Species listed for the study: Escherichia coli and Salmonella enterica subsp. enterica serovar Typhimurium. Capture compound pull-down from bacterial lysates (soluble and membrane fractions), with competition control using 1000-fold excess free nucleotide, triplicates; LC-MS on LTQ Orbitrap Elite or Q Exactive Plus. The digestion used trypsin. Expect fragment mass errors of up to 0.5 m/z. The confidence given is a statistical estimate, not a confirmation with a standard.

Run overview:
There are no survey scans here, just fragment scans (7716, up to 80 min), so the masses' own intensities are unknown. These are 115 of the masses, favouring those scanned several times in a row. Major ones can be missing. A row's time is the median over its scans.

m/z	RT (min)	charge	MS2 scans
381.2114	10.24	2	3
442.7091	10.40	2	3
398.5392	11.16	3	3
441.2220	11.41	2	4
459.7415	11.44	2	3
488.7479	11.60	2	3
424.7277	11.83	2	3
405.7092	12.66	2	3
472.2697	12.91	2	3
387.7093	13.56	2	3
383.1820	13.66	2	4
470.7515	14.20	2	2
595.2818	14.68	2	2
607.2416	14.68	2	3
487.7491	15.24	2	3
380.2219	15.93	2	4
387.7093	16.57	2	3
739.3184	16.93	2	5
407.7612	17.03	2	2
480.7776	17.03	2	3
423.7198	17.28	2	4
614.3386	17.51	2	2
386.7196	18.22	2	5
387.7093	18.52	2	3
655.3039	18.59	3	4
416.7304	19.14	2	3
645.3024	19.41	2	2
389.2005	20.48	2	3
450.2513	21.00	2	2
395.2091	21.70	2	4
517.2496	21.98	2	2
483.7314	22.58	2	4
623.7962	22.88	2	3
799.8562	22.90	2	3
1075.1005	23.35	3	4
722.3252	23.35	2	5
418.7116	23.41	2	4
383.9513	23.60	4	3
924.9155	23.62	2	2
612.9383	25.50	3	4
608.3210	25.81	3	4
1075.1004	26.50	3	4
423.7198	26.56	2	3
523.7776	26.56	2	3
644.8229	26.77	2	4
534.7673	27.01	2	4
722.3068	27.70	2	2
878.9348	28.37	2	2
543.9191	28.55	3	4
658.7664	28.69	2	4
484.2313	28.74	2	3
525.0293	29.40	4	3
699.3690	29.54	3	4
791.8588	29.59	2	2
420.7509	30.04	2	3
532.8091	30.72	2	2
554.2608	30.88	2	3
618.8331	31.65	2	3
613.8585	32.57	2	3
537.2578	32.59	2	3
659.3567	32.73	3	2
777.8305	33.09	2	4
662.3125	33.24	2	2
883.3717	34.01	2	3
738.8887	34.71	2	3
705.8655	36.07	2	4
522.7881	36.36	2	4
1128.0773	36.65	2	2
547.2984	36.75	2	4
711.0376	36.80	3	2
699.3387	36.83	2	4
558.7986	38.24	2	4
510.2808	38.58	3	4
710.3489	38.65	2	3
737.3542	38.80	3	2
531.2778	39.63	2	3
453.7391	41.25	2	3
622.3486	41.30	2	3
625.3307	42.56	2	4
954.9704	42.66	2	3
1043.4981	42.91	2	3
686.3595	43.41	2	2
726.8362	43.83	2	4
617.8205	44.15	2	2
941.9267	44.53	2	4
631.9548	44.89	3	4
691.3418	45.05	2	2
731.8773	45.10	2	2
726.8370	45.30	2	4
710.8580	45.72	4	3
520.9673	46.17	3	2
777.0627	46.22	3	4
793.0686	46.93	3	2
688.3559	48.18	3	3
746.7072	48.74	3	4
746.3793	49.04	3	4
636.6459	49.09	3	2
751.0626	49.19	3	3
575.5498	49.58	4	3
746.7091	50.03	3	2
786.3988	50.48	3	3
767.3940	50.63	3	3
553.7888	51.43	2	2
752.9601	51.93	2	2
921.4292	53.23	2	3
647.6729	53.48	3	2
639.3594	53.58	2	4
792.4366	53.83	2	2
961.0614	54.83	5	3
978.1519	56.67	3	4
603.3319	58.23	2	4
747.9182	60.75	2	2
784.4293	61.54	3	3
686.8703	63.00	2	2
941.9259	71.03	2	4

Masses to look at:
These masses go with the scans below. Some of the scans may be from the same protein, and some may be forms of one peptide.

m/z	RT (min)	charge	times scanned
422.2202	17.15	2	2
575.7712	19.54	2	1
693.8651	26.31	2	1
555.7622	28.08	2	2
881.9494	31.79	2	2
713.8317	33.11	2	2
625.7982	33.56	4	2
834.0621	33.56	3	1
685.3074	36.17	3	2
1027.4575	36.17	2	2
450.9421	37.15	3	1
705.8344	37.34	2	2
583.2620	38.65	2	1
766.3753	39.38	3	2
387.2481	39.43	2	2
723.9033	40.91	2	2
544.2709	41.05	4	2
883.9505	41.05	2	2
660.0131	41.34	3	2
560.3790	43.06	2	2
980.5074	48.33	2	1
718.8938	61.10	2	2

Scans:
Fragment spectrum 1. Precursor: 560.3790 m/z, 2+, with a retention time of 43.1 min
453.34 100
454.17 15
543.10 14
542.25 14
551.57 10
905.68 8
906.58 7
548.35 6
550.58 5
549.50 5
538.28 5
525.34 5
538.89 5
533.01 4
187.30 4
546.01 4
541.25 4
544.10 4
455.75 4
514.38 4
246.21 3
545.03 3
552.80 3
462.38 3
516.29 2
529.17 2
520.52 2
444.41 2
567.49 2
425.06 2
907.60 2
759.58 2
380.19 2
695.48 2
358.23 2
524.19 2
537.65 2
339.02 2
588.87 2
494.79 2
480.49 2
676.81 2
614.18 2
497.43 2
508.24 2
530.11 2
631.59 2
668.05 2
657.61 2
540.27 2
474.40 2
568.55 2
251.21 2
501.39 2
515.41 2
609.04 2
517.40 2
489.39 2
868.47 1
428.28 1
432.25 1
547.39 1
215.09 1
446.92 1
Ions assigned: 567.49 = y5, 905.68 = y8, 453.34 = y8^2, 187.30 = a2, 525.34 = a5, 551.57 = precursor-H2O^2
Sequence: TLPLKPLPLK (prob. 0.80); or something else (prob. 0.20)

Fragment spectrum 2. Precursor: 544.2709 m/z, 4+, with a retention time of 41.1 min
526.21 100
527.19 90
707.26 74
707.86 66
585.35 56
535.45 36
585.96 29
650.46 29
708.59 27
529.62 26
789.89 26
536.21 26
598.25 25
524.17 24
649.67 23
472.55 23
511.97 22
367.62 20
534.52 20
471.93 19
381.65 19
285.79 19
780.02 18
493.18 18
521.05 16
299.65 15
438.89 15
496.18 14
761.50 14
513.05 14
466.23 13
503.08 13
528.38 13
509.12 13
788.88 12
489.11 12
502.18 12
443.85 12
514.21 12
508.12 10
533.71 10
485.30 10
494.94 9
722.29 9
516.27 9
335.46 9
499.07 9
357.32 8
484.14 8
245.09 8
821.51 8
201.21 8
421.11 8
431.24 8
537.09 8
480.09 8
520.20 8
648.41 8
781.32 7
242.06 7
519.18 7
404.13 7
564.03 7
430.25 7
Ions assigned: 421.11 = y3, 585.35 = y9^2, 707.26 = y11^2, 788.88 = y12^2, 526.21 = y12^3, 564.03 = y13^3, 242.06 = b2, 357.32 = b3, 485.30 = b5, 598.25 = b6, 299.65 = b6^2, 761.50 = b7, 438.89 = b8^2, 404.13 = y3-NH3, 516.27 = y4-H2O
Sequence: LKDGALYDEALKYC[Carbamidomethyl]INC[Carbamidomethyl]K (prob. 0.99)

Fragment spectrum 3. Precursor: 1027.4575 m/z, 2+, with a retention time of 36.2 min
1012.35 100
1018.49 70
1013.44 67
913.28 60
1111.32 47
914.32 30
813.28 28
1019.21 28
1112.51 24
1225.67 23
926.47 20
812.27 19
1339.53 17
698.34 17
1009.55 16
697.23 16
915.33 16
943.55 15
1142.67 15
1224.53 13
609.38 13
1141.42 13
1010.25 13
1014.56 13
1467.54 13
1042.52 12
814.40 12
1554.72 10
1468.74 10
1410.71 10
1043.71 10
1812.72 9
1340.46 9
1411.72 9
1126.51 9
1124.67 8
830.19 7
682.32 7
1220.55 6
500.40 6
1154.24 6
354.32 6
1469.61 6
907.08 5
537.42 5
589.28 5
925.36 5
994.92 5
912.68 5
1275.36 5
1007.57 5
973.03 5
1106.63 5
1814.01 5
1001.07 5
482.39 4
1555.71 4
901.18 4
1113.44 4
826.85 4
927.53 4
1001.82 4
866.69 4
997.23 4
Ions assigned: 913.28 = y7, 1012.35 = y8, 1111.32 = y9, 1224.53 = y10, 1339.53 = y11, 1410.71 = y12, 1467.54 = y13, 1554.72 = y14, 1812.72 = y16, 907.08 = y16^2, 830.19 = b8, 1042.52 = b10, 1141.42 = b11, 698.34 = b7-NH3, 813.28 = b8-NH3, 925.36 = b9-H2O, 697.23 = y5 or b7-H2O, 812.27 = y6 or b8-H2O, 1018.49 = precursor-H2O^2, 1019.21 = precursor-NH3^2, 814.40 = b8-NH3 isotope, 914.32 = y7 isotope, 1013.44 = y8 isotope, 1043.71 = b10 isotope, 1112.51 = y9 isotope, 1340.46 = y11 isotope, 1411.72 = y12 isotope, 1468.74 = y13 isotope, 1555.71 = y14 isotope
Sequence: QIEESGADLVVTDC[Carbamidomethyl]ETC[Carbamidomethyl]K (prob. 0.80); or QIEESGADIVVTDC[Carbamidomethyl]ETC[Carbamidomethyl]K (prob. 0.20)
Leucine and isoleucine cannot be told apart here.

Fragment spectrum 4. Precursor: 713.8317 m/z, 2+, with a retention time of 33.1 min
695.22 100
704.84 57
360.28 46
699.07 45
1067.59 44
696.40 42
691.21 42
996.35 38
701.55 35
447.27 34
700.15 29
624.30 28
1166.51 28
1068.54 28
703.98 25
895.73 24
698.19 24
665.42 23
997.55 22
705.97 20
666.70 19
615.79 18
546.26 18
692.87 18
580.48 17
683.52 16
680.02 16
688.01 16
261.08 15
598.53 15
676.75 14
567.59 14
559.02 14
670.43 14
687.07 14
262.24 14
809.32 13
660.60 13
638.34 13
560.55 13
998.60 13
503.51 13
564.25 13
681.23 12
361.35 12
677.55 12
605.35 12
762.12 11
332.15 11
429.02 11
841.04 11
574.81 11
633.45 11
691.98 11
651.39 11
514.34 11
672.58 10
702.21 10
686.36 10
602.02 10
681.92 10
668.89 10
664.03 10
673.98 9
Ions assigned: 580.48 = y4, 996.35 = y8, 1067.59 = y9, 1166.51 = y10, 261.08 = b2, 360.28 = b3, 514.34 = b5-H2O, 332.15 = a3, 704.84 = precursor-H2O^2, 361.35 = b3 isotope, 997.55 = y8 isotope, 1068.54 = y9 isotope
Sequence: M[Oxidation]LVATSDLEM[Oxidation]ER (prob. 0.99)

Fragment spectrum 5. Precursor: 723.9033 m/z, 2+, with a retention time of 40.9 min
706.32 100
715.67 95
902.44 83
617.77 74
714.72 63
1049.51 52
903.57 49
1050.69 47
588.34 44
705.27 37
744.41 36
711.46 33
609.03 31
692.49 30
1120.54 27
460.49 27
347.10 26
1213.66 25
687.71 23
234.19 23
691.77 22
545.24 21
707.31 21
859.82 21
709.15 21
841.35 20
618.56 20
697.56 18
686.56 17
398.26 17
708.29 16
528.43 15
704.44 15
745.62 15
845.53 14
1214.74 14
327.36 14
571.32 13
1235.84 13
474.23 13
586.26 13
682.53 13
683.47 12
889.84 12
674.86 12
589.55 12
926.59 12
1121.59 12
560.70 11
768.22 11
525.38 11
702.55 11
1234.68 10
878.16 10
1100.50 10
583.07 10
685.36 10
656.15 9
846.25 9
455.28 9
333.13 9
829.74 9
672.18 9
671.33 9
Ions assigned: 234.19 = y2, 347.10 = y3, 588.34 = y5, 744.41 = y7, 845.53 = y8, 902.44 = y9, 1049.51 = y10, 525.38 = y10^2, 1120.54 = y11, 1234.68 = y12, 617.77 = y12^2, 398.26 = b4, 545.24 = b5, 1100.50 = b11, 1213.66 = b12, 571.32 = y5-NH3, 685.36 = b7-H2O, 841.35 = b9-H2O, 714.72 = precursor-H2O^2, 715.67 = precursor-NH3^2, 903.57 = y9 isotope, 1121.59 = y11 isotope, 1214.74 = b12 isotope
Sequence: VLNAM[Oxidation]GTGVQLLSK (prob. 0.99)

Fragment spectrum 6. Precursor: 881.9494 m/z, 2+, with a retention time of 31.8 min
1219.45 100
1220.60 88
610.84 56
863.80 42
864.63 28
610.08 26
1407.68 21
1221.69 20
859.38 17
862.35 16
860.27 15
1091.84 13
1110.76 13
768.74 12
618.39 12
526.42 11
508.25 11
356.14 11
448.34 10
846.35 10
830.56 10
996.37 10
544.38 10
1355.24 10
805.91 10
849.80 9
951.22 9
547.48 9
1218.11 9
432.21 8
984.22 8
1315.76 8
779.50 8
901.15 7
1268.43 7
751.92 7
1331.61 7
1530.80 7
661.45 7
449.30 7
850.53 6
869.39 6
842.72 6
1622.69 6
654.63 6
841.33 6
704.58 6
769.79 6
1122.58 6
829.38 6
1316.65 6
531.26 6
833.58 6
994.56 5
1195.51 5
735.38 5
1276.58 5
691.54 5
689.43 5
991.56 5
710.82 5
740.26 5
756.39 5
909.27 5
Ions assigned: 448.34 = y4, 547.48 = y5, 618.39 = y6, 689.43 = y7, 1122.58 = y11, 1219.45 = y12, 1407.68 = y14, 704.58 = y14^2, 768.74 = y15^2, 356.14 = b3, 544.38 = b5, 1315.76 = b13, 526.42 = b5-H2O, 1220.60 = y12 isotope, 1316.65 = b13 isotope
Sequence: ILESTPGQM[Oxidation]TAAVDVSK (prob. 0.98)

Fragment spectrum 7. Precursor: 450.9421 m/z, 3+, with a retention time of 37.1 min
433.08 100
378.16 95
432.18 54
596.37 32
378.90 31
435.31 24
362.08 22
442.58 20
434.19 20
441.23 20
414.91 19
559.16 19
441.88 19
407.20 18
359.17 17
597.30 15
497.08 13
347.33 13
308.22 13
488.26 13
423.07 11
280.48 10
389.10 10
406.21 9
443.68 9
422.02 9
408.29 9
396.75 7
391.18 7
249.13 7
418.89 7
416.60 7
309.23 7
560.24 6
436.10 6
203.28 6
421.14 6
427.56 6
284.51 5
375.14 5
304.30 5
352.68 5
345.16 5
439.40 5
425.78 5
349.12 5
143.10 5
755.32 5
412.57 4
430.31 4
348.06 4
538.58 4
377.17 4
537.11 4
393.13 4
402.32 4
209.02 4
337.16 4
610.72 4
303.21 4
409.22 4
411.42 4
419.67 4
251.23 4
Ions assigned: 359.17 = y3, 488.26 = y4, 559.16 = y5, 755.32 = y7, 378.16 = y7^2, 596.37 = b6, 347.33 = b7^2, 396.75 = b8^2, 432.18 = b9^2, 497.08 = b10^2, 560.24 = y5 isotope, 597.30 = b6 isotope
Sequence: KLLAAVPVAEPSR (prob. 0.99)

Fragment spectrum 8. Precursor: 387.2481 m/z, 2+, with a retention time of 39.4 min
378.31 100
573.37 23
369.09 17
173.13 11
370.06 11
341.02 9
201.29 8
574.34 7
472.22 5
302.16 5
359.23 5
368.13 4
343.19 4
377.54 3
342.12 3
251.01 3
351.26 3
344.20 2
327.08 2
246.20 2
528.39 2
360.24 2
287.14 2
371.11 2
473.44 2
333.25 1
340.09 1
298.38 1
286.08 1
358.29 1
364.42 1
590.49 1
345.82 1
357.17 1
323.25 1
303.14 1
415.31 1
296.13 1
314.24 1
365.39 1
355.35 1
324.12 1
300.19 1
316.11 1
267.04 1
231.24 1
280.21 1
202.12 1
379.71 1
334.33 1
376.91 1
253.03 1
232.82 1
Ions assigned: 246.20 = y2, 359.23 = y3, 472.22 = y4, 573.37 = y5, 201.29 = b2, 302.16 = b3, 173.13 = a2, 378.31 = precursor-H2O^2, 574.34 = y5 isotope
Sequence: SLTLLAR (prob. 0.95)

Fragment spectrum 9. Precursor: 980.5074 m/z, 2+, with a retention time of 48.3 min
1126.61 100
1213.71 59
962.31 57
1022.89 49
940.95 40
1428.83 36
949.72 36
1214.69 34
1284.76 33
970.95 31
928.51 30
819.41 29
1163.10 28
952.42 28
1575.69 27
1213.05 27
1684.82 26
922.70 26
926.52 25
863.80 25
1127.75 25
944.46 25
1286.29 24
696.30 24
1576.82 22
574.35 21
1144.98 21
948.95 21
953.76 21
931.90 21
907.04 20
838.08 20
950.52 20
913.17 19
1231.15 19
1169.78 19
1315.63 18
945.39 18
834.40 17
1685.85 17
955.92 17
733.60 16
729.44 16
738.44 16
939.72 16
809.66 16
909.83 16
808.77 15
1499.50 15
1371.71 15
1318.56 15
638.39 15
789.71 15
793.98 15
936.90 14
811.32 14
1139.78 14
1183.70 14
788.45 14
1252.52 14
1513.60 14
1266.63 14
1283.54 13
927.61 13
Ions assigned: 574.35 = y5, 1126.61 = y10, 1213.71 = y11, 1284.76 = y12, 1371.71 = y13, 1428.83 = y14, 1575.69 = y15, 788.45 = y15^2, 838.08 = y16^2, 834.40 = b9, 1684.82 = b17, 1266.63 = y12-H2O, 729.44 = b8-H2O, 1127.75 = y10 isotope, 1214.69 = y11 isotope, 1576.82 = y15 isotope, 1685.85 = b17 isotope
Sequence: TALVM[Oxidation]GSASPQDLVQAVEK (prob. 0.99)

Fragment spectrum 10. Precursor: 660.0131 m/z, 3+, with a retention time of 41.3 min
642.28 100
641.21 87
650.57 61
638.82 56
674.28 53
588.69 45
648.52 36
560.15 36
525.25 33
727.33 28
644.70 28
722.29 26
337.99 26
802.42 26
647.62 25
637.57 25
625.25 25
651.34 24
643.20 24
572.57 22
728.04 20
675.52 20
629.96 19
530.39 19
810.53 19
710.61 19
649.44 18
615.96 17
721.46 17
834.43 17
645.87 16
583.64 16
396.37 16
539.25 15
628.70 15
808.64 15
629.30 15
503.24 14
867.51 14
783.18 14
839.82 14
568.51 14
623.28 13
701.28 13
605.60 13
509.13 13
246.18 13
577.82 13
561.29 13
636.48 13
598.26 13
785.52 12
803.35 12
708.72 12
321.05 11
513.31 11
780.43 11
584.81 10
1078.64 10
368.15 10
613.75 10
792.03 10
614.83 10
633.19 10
Ions assigned: 674.28 = y7, 802.42 = y8, 629.30 = y12^2, 727.33 = y14^2, 792.03 = y15^2, 396.37 = b4, 525.25 = b5, 721.46 = b7, 834.43 = b8, 539.25 = b10^2, 588.69 = b11^2, 701.28 = b13^2, 803.35 = y8 isotope
Sequence: GPQIEPVLENVQPNSAASK (prob. 0.90)

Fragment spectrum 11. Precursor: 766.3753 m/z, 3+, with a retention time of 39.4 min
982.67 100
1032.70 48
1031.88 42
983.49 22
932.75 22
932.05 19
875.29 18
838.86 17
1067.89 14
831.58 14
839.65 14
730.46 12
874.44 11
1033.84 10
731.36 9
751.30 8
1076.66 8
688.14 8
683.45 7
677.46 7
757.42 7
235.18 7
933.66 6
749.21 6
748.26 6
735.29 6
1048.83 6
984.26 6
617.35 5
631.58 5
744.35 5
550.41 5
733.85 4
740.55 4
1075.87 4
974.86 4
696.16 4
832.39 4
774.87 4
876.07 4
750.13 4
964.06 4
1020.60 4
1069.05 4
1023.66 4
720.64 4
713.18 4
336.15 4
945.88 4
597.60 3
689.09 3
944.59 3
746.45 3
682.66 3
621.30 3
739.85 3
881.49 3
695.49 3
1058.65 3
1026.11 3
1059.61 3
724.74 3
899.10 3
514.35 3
Ions assigned: 744.35 = y6, 831.58 = y7, 944.59 = y8, 617.35 = y10^2, 695.49 = y11^2, 838.86 = y14^2, 874.44 = y15^2, 932.05 = y16^2, 982.67 = y17^2, 1031.88 = y18^2, 1067.89 = y19^2, 235.18 = b2, 550.41 = b5, 621.30 = b6, 677.46 = b12^2, 733.85 = b13^2, 899.10 = b16^2, 832.39 = y7 isotope
Sequence: YAVTDAESAREC[Carbamidomethyl]ISENQILK (prob. 0.99)

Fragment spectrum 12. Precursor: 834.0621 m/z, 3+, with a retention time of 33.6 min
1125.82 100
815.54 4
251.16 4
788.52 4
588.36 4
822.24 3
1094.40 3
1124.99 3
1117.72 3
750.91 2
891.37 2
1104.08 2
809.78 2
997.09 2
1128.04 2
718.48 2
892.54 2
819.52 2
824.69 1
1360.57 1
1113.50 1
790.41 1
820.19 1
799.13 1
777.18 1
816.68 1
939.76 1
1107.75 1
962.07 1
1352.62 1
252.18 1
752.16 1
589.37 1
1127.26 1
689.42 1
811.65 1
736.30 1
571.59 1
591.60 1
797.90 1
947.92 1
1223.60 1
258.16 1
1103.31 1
Ions assigned: 588.36 = y5, 891.37 = y8, 1125.82 = y19^2, 750.91 = y19^3, 788.52 = y20^3, 251.16 = b2, 1094.40 = b9, 589.37 = y5 isotope
Sequence: HLPC[Carbamidomethyl]DIC[Carbamidomethyl]VVEEKETTTPSEQK (prob. 0.99)

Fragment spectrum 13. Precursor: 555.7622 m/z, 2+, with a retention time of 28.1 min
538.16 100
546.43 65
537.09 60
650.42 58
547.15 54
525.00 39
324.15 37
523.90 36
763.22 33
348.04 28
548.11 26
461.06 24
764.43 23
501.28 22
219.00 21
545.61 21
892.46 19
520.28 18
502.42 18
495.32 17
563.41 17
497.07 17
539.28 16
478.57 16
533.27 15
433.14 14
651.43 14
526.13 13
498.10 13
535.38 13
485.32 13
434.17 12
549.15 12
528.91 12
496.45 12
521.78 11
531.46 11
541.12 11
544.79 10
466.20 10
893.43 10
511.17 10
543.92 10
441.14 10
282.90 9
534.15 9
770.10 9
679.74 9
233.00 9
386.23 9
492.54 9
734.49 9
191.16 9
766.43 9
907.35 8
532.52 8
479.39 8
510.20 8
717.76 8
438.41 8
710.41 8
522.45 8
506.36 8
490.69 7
Ions assigned: 506.36 = y4, 563.41 = y5, 650.42 = y6, 763.22 = y7, 892.46 = y8, 219.00 = b2, 348.04 = b3, 461.06 = b4, 191.16 = a2, 433.14 = a4, 546.43 = precursor-H2O^2, 651.43 = y6 isotope, 893.43 = y8 isotope
Sequence: M[Oxidation]AEISGEMVK (prob. 0.99)

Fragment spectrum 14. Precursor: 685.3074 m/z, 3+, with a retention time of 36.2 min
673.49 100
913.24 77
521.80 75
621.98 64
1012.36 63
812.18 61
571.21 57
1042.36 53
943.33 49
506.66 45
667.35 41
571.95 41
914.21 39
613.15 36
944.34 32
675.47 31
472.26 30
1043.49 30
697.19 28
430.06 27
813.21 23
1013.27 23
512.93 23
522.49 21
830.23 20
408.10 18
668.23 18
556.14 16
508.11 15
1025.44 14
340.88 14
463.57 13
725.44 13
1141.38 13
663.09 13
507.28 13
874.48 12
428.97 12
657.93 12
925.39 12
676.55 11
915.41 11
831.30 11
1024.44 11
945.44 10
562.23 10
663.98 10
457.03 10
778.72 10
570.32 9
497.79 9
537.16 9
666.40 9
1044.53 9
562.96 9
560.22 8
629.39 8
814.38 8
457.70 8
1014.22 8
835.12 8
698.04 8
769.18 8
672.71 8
Ions assigned: 408.10 = y3, 537.16 = y4, 697.19 = y5, 812.18 = y6, 913.24 = y7, 457.03 = y7^2, 1012.36 = y8, 506.66 = y8^2, 556.14 = y9^2, 613.15 = y10^2, 830.23 = b8, 943.33 = b9, 472.26 = b9^2, 1042.36 = b10, 521.80 = b10^2, 1141.38 = b11, 571.21 = b11^2, 621.98 = b12^2, 874.48 = b16^2, 1024.44 = b10-H2O, 562.23 = b11-H2O^2, 698.04 = y5 isotope, 831.30 = b8 isotope, 914.21 = y7 isotope, 944.34 = b9 isotope, 1013.27 = y8 isotope, 1043.49 = b10 isotope
Sequence: QIEESGADLVVTDC[Carbamidomethyl]ETC[Carbamidomethyl]K (prob. 0.70); or QIEESGADIVVTDC[Carbamidomethyl]ETC[Carbamidomethyl]K (prob. 0.15)
Leucine and isoleucine cannot be told apart here.

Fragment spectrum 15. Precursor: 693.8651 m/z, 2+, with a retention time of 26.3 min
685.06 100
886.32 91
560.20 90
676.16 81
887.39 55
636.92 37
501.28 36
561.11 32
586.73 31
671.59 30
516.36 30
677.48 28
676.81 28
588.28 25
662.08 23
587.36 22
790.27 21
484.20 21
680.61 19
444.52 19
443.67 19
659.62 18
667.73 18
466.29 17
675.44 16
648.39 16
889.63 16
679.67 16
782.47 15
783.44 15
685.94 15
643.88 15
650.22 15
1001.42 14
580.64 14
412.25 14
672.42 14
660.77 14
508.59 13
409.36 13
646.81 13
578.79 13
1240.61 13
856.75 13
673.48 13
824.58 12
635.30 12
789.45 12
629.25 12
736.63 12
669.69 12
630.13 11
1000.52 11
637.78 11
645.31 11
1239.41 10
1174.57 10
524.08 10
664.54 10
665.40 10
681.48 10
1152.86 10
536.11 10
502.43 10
Ions assigned: 516.36 = y5, 587.36 = y6, 789.45 = y8, 886.32 = y9, 1000.52 = y10, 586.73 = y12^2, 501.28 = b5, 1240.61 = b13, 484.20 = b5-NH3, 782.47 = b8-H2O, 685.06 = precursor-H2O^2, 502.43 = b5 isotope, 887.39 = y9 isotope
Sequence: LTGDNPTTANAIAK (prob. 0.99)

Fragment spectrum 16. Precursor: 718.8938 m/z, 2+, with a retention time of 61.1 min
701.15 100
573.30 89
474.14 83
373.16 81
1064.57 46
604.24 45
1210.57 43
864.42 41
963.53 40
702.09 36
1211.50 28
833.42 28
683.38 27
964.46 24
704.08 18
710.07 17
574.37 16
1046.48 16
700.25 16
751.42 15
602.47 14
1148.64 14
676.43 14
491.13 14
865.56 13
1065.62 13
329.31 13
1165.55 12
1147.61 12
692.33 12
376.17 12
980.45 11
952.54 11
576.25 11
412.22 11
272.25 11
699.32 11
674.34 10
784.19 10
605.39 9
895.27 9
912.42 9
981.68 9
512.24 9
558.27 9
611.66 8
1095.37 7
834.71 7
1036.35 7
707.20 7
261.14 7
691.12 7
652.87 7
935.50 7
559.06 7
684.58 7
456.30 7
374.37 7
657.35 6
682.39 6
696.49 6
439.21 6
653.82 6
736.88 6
Ions assigned: 272.25 = y2, 373.16 = y3, 474.14 = y4, 573.30 = y5, 833.42 = y7, 980.45 = y8, 1210.57 = y10, 604.24 = b5, 864.42 = b7, 963.53 = b8, 1064.57 = b9, 1165.55 = b10, 456.30 = y4-H2O, 439.21 = b4-H2O, 699.32 = b6-H2O, 1046.48 = b9-H2O, 1147.61 = b10-H2O, 576.25 = a5, 935.50 = a8, 710.07 = precursor-H2O^2, 574.37 = y5 isotope, 605.39 = b5 isotope, 865.56 = b7 isotope, 964.46 = b8 isotope, 1065.62 = b9 isotope, 1211.50 = y10 isotope
Sequence: LIDDFLFVTTPR (prob. 0.99)

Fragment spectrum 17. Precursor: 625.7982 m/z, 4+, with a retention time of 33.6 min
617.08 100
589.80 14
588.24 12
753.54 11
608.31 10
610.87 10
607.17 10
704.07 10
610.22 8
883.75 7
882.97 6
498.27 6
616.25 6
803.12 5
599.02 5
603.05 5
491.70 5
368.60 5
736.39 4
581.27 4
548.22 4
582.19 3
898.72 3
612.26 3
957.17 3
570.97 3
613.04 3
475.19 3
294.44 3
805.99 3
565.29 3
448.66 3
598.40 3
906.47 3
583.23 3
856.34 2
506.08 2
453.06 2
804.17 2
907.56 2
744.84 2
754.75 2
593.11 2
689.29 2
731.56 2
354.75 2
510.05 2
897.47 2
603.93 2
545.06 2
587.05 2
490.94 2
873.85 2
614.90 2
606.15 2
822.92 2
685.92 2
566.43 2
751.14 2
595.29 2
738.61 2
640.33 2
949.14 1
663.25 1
Ions assigned: 588.24 = y5, 689.29 = y6, 704.07 = y12^2, 753.54 = y13^2, 803.12 = y14^2, 882.97 = y15^2, 736.39 = b6, 906.47 = b15^2, 957.17 = b16^2
Sequence: HLPC[Carbamidomethyl]DIC[Carbamidomethyl]VVEEKETTTPSEQK (prob. 0.99)

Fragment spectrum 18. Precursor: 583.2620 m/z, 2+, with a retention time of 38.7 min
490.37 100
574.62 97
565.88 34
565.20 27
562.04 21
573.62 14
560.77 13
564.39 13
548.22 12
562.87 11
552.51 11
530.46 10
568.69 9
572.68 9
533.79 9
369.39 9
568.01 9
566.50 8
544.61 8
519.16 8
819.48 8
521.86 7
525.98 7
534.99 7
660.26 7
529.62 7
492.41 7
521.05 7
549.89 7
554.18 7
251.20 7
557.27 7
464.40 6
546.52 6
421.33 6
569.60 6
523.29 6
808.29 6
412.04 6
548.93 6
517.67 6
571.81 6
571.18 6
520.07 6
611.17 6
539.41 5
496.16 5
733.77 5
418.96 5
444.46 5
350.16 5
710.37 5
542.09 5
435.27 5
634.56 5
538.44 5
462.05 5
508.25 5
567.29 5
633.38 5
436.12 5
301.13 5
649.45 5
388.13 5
Ions assigned: 574.62 = precursor-H2O^2
Sequence: C[Carbamidomethyl]EGKQTDLTN (prob. 0.40); or something else (prob. 0.60)

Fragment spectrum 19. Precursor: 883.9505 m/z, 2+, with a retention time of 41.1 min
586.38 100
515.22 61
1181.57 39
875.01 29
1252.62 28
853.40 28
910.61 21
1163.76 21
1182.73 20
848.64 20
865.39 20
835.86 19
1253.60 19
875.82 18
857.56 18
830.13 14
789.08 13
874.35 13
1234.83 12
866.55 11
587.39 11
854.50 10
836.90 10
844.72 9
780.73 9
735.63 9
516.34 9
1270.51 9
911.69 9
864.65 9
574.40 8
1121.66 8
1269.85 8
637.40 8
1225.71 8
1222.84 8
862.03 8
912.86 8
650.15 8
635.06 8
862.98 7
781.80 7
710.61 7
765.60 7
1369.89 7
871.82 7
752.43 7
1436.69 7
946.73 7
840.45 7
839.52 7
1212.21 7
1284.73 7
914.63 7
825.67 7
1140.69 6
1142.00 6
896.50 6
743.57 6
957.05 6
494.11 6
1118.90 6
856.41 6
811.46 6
Ions assigned: 515.22 = y4, 586.38 = y5, 853.40 = y8, 848.64 = y16^2, 1181.57 = b12, 1252.62 = b13, 896.50 = b9-H2O, 875.01 = precursor-H2O^2, 516.34 = y4 isotope, 587.39 = y5 isotope, 854.50 = y8 isotope, 1182.73 = b12 isotope, 1253.60 = b13 isotope
Sequence: ATLIVEDDGPGIAPENR (prob. 0.90)

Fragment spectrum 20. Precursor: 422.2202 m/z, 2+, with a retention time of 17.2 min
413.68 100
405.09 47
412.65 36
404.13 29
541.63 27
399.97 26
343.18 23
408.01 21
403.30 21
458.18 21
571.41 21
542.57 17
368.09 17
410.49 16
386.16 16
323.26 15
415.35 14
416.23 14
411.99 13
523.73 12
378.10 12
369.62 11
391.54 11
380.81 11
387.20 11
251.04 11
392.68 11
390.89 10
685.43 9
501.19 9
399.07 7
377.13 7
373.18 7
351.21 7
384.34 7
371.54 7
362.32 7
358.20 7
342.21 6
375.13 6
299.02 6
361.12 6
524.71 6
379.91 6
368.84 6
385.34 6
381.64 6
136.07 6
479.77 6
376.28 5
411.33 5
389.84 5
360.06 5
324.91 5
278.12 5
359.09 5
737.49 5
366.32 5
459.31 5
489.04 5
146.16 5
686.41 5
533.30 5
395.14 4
Ions assigned: 343.18 = y3, 458.18 = y4, 571.41 = y5, 685.43 = y6, 386.16 = b4, 501.19 = b5, 368.09 = b4-H2O, 459.31 = y4 isotope, 686.41 = y6 isotope
Sequence: ASNIDPAR (prob. 0.99)

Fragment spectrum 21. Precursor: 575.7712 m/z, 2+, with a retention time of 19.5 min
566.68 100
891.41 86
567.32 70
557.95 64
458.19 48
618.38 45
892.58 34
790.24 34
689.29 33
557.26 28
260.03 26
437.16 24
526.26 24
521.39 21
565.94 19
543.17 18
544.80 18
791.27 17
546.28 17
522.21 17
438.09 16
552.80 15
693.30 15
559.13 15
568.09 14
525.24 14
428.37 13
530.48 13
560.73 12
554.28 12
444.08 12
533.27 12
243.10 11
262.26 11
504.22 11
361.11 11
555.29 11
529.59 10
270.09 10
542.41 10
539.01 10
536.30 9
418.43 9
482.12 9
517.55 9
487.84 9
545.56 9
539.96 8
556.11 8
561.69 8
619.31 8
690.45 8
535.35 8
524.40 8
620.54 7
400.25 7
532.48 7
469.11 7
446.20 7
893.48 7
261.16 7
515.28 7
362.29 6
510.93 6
Ions assigned: 458.19 = y4, 618.38 = y5, 689.29 = y6, 891.41 = y8, 446.20 = y8^2, 526.26 = y9^2, 260.03 = b2, 533.27 = b5, 693.30 = b6, 444.08 = b4-H2O, 515.28 = b5-H2O, 361.11 = b3 or y3, 790.24 = y7 or b7, 566.68 = precursor-H2O^2, 619.31 = y5 isotope, 690.45 = y6 isotope, 892.58 = y8 isotope
Sequence: VC[Carbamidomethyl]TTAC[Carbamidomethyl]PVSR (prob. 0.99)

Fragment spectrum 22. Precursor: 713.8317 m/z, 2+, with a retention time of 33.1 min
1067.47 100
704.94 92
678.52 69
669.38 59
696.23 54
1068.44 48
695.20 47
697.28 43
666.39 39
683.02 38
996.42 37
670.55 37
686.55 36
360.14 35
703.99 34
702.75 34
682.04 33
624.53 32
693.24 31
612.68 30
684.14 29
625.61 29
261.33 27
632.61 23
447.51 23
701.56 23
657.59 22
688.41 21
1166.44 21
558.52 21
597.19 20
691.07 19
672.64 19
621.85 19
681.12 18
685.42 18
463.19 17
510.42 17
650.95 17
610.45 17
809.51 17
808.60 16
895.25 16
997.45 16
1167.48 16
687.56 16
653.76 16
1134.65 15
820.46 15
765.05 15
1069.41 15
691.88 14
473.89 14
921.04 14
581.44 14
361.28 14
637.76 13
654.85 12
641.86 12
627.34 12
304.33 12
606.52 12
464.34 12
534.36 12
The same precursor as scan 4 and at about the same time. Recurring here: scan 4's b3, y8, y9 and y10.
Ions assigned: 693.24 = y5, 895.25 = y7, 996.42 = y8, 1067.47 = y9, 534.36 = y9^2, 1166.44 = y10, 360.14 = b3, 704.94 = precursor-H2O^2, 997.45 = y8 isotope, 1068.44 = y9 isotope, 1167.48 = y10 isotope
Sequence: M[Oxidation]LVATSDLEM[Oxidation]ER (prob. 0.99)

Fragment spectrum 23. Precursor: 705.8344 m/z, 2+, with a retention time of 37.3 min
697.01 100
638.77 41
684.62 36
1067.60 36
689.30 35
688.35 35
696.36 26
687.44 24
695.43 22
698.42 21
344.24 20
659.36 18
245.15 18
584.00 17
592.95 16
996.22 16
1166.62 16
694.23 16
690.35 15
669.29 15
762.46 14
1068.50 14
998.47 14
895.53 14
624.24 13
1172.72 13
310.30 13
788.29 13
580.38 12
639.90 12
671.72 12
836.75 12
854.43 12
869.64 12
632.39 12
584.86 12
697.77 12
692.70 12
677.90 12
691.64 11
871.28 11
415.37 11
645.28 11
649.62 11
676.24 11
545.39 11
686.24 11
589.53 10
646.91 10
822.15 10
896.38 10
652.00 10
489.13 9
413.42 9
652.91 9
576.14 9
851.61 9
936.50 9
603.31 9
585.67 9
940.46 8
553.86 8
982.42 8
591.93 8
Relative to scan 4, this peptide measures about 15.99 Da lighter. The peaks in common include scan 4's y4, y9 and y10. Shifted by that mass: scan 4's b2 to 245.15, b3 to 344.24.
Ions assigned: 580.38 = y4, 895.53 = y7, 1067.60 = y9, 1166.62 = y10, 584.00 = y10^2, 245.15 = b2, 344.24 = b3, 415.37 = b4, 603.31 = b6, 697.01 = precursor-H2O^2, 896.38 = y7 isotope, 1068.50 = y9 isotope
Sequence: MLVATSDLEM[Oxidation]ER (prob. 0.98)

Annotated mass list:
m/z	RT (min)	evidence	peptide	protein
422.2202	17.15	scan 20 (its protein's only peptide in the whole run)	ASNIDPAR	lolE (rests on one peptide)
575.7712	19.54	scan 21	VC[Carbamidomethyl]TTAC[Carbamidomethyl]PVSR	glpC
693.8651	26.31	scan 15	LTGDNPTTANAIAK	copA
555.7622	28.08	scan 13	M[Oxidation]AEISGEMVK	ykgE
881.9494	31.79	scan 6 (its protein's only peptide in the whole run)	ILESTPGQM[Oxidation]TAAVDVSK	ratA (rests on one peptide)
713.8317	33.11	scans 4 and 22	M[Oxidation]LVATSDLEM[Oxidation]ER	lhgD
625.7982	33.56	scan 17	HLPC[Carbamidomethyl]DIC[Carbamidomethyl]VVEEKETTTPSEQK	glpF
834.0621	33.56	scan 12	HLPC[Carbamidomethyl]DIC[Carbamidomethyl]VVEEKETTTPSEQK	glpF
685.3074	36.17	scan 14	QIEESGADLVVTDC[Carbamidomethyl]ETC[Carbamidomethyl]K (I or L uncertain)	glpC
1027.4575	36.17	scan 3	QIEESGADLVVTDC[Carbamidomethyl]ETC[Carbamidomethyl]K (I or L uncertain)	glpC
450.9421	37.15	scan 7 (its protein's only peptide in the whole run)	KLLAAVPVAEPSR	gsiA (rests on one peptide)
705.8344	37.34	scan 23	MLVATSDLEM[Oxidation]ER	lhgD
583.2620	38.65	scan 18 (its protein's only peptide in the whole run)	C[Carbamidomethyl]EGKQTDLTN (only a guess)	IS3 family transposase (A0A708AJF3), if the peptide is right (rests on one peptide)
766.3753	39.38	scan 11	YAVTDAESAREC[Carbamidomethyl]ISENQILK	glpA
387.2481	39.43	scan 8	SLTLLAR	putA
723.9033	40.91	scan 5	VLNAM[Oxidation]GTGVQLLSK	glpC
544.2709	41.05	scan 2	LKDGALYDEALKYC[Carbamidomethyl]INC[Carbamidomethyl]K	glpC
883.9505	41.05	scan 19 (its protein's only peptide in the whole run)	ATLIVEDDGPGIAPENR	rstB (rests on one peptide)
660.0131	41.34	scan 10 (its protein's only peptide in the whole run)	GPQIEPVLENVQPNSAASK	rseP (rests on one peptide)
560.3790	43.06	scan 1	TLPLKPLPLK (uncertain)	glpC, if the peptide is right
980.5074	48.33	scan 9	TALVM[Oxidation]GSASPQDLVQAVEK	copA
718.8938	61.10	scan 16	LIDDFLFVTTPR	lhgD

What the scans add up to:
- Scans 2, 3, 5, 14 and 21: 4 peptides of Anaerobic glycerol-3-phosphate dehydrogenase subunit C (glpC, P0A997, Escherichia coli). These scans cover residues 14-23, 43-60, 185-198 and 356-373 of its 396 residues. Scan 1 may belong here too.
- Scans 4, 16, 22 and 23: 2 peptides of L-2-hydroxyglutarate dehydrogenase (lhgD, P37339, Escherichia coli). These scans cover residues 90-101 and 356-367 of its 422 residues.
- Scans 9 and 15: 2 peptides of Copper-exporting P-type ATPase (copA, Q59385, Escherichia coli). These scans cover residues 138-156 and 672-685 of its 834 residues.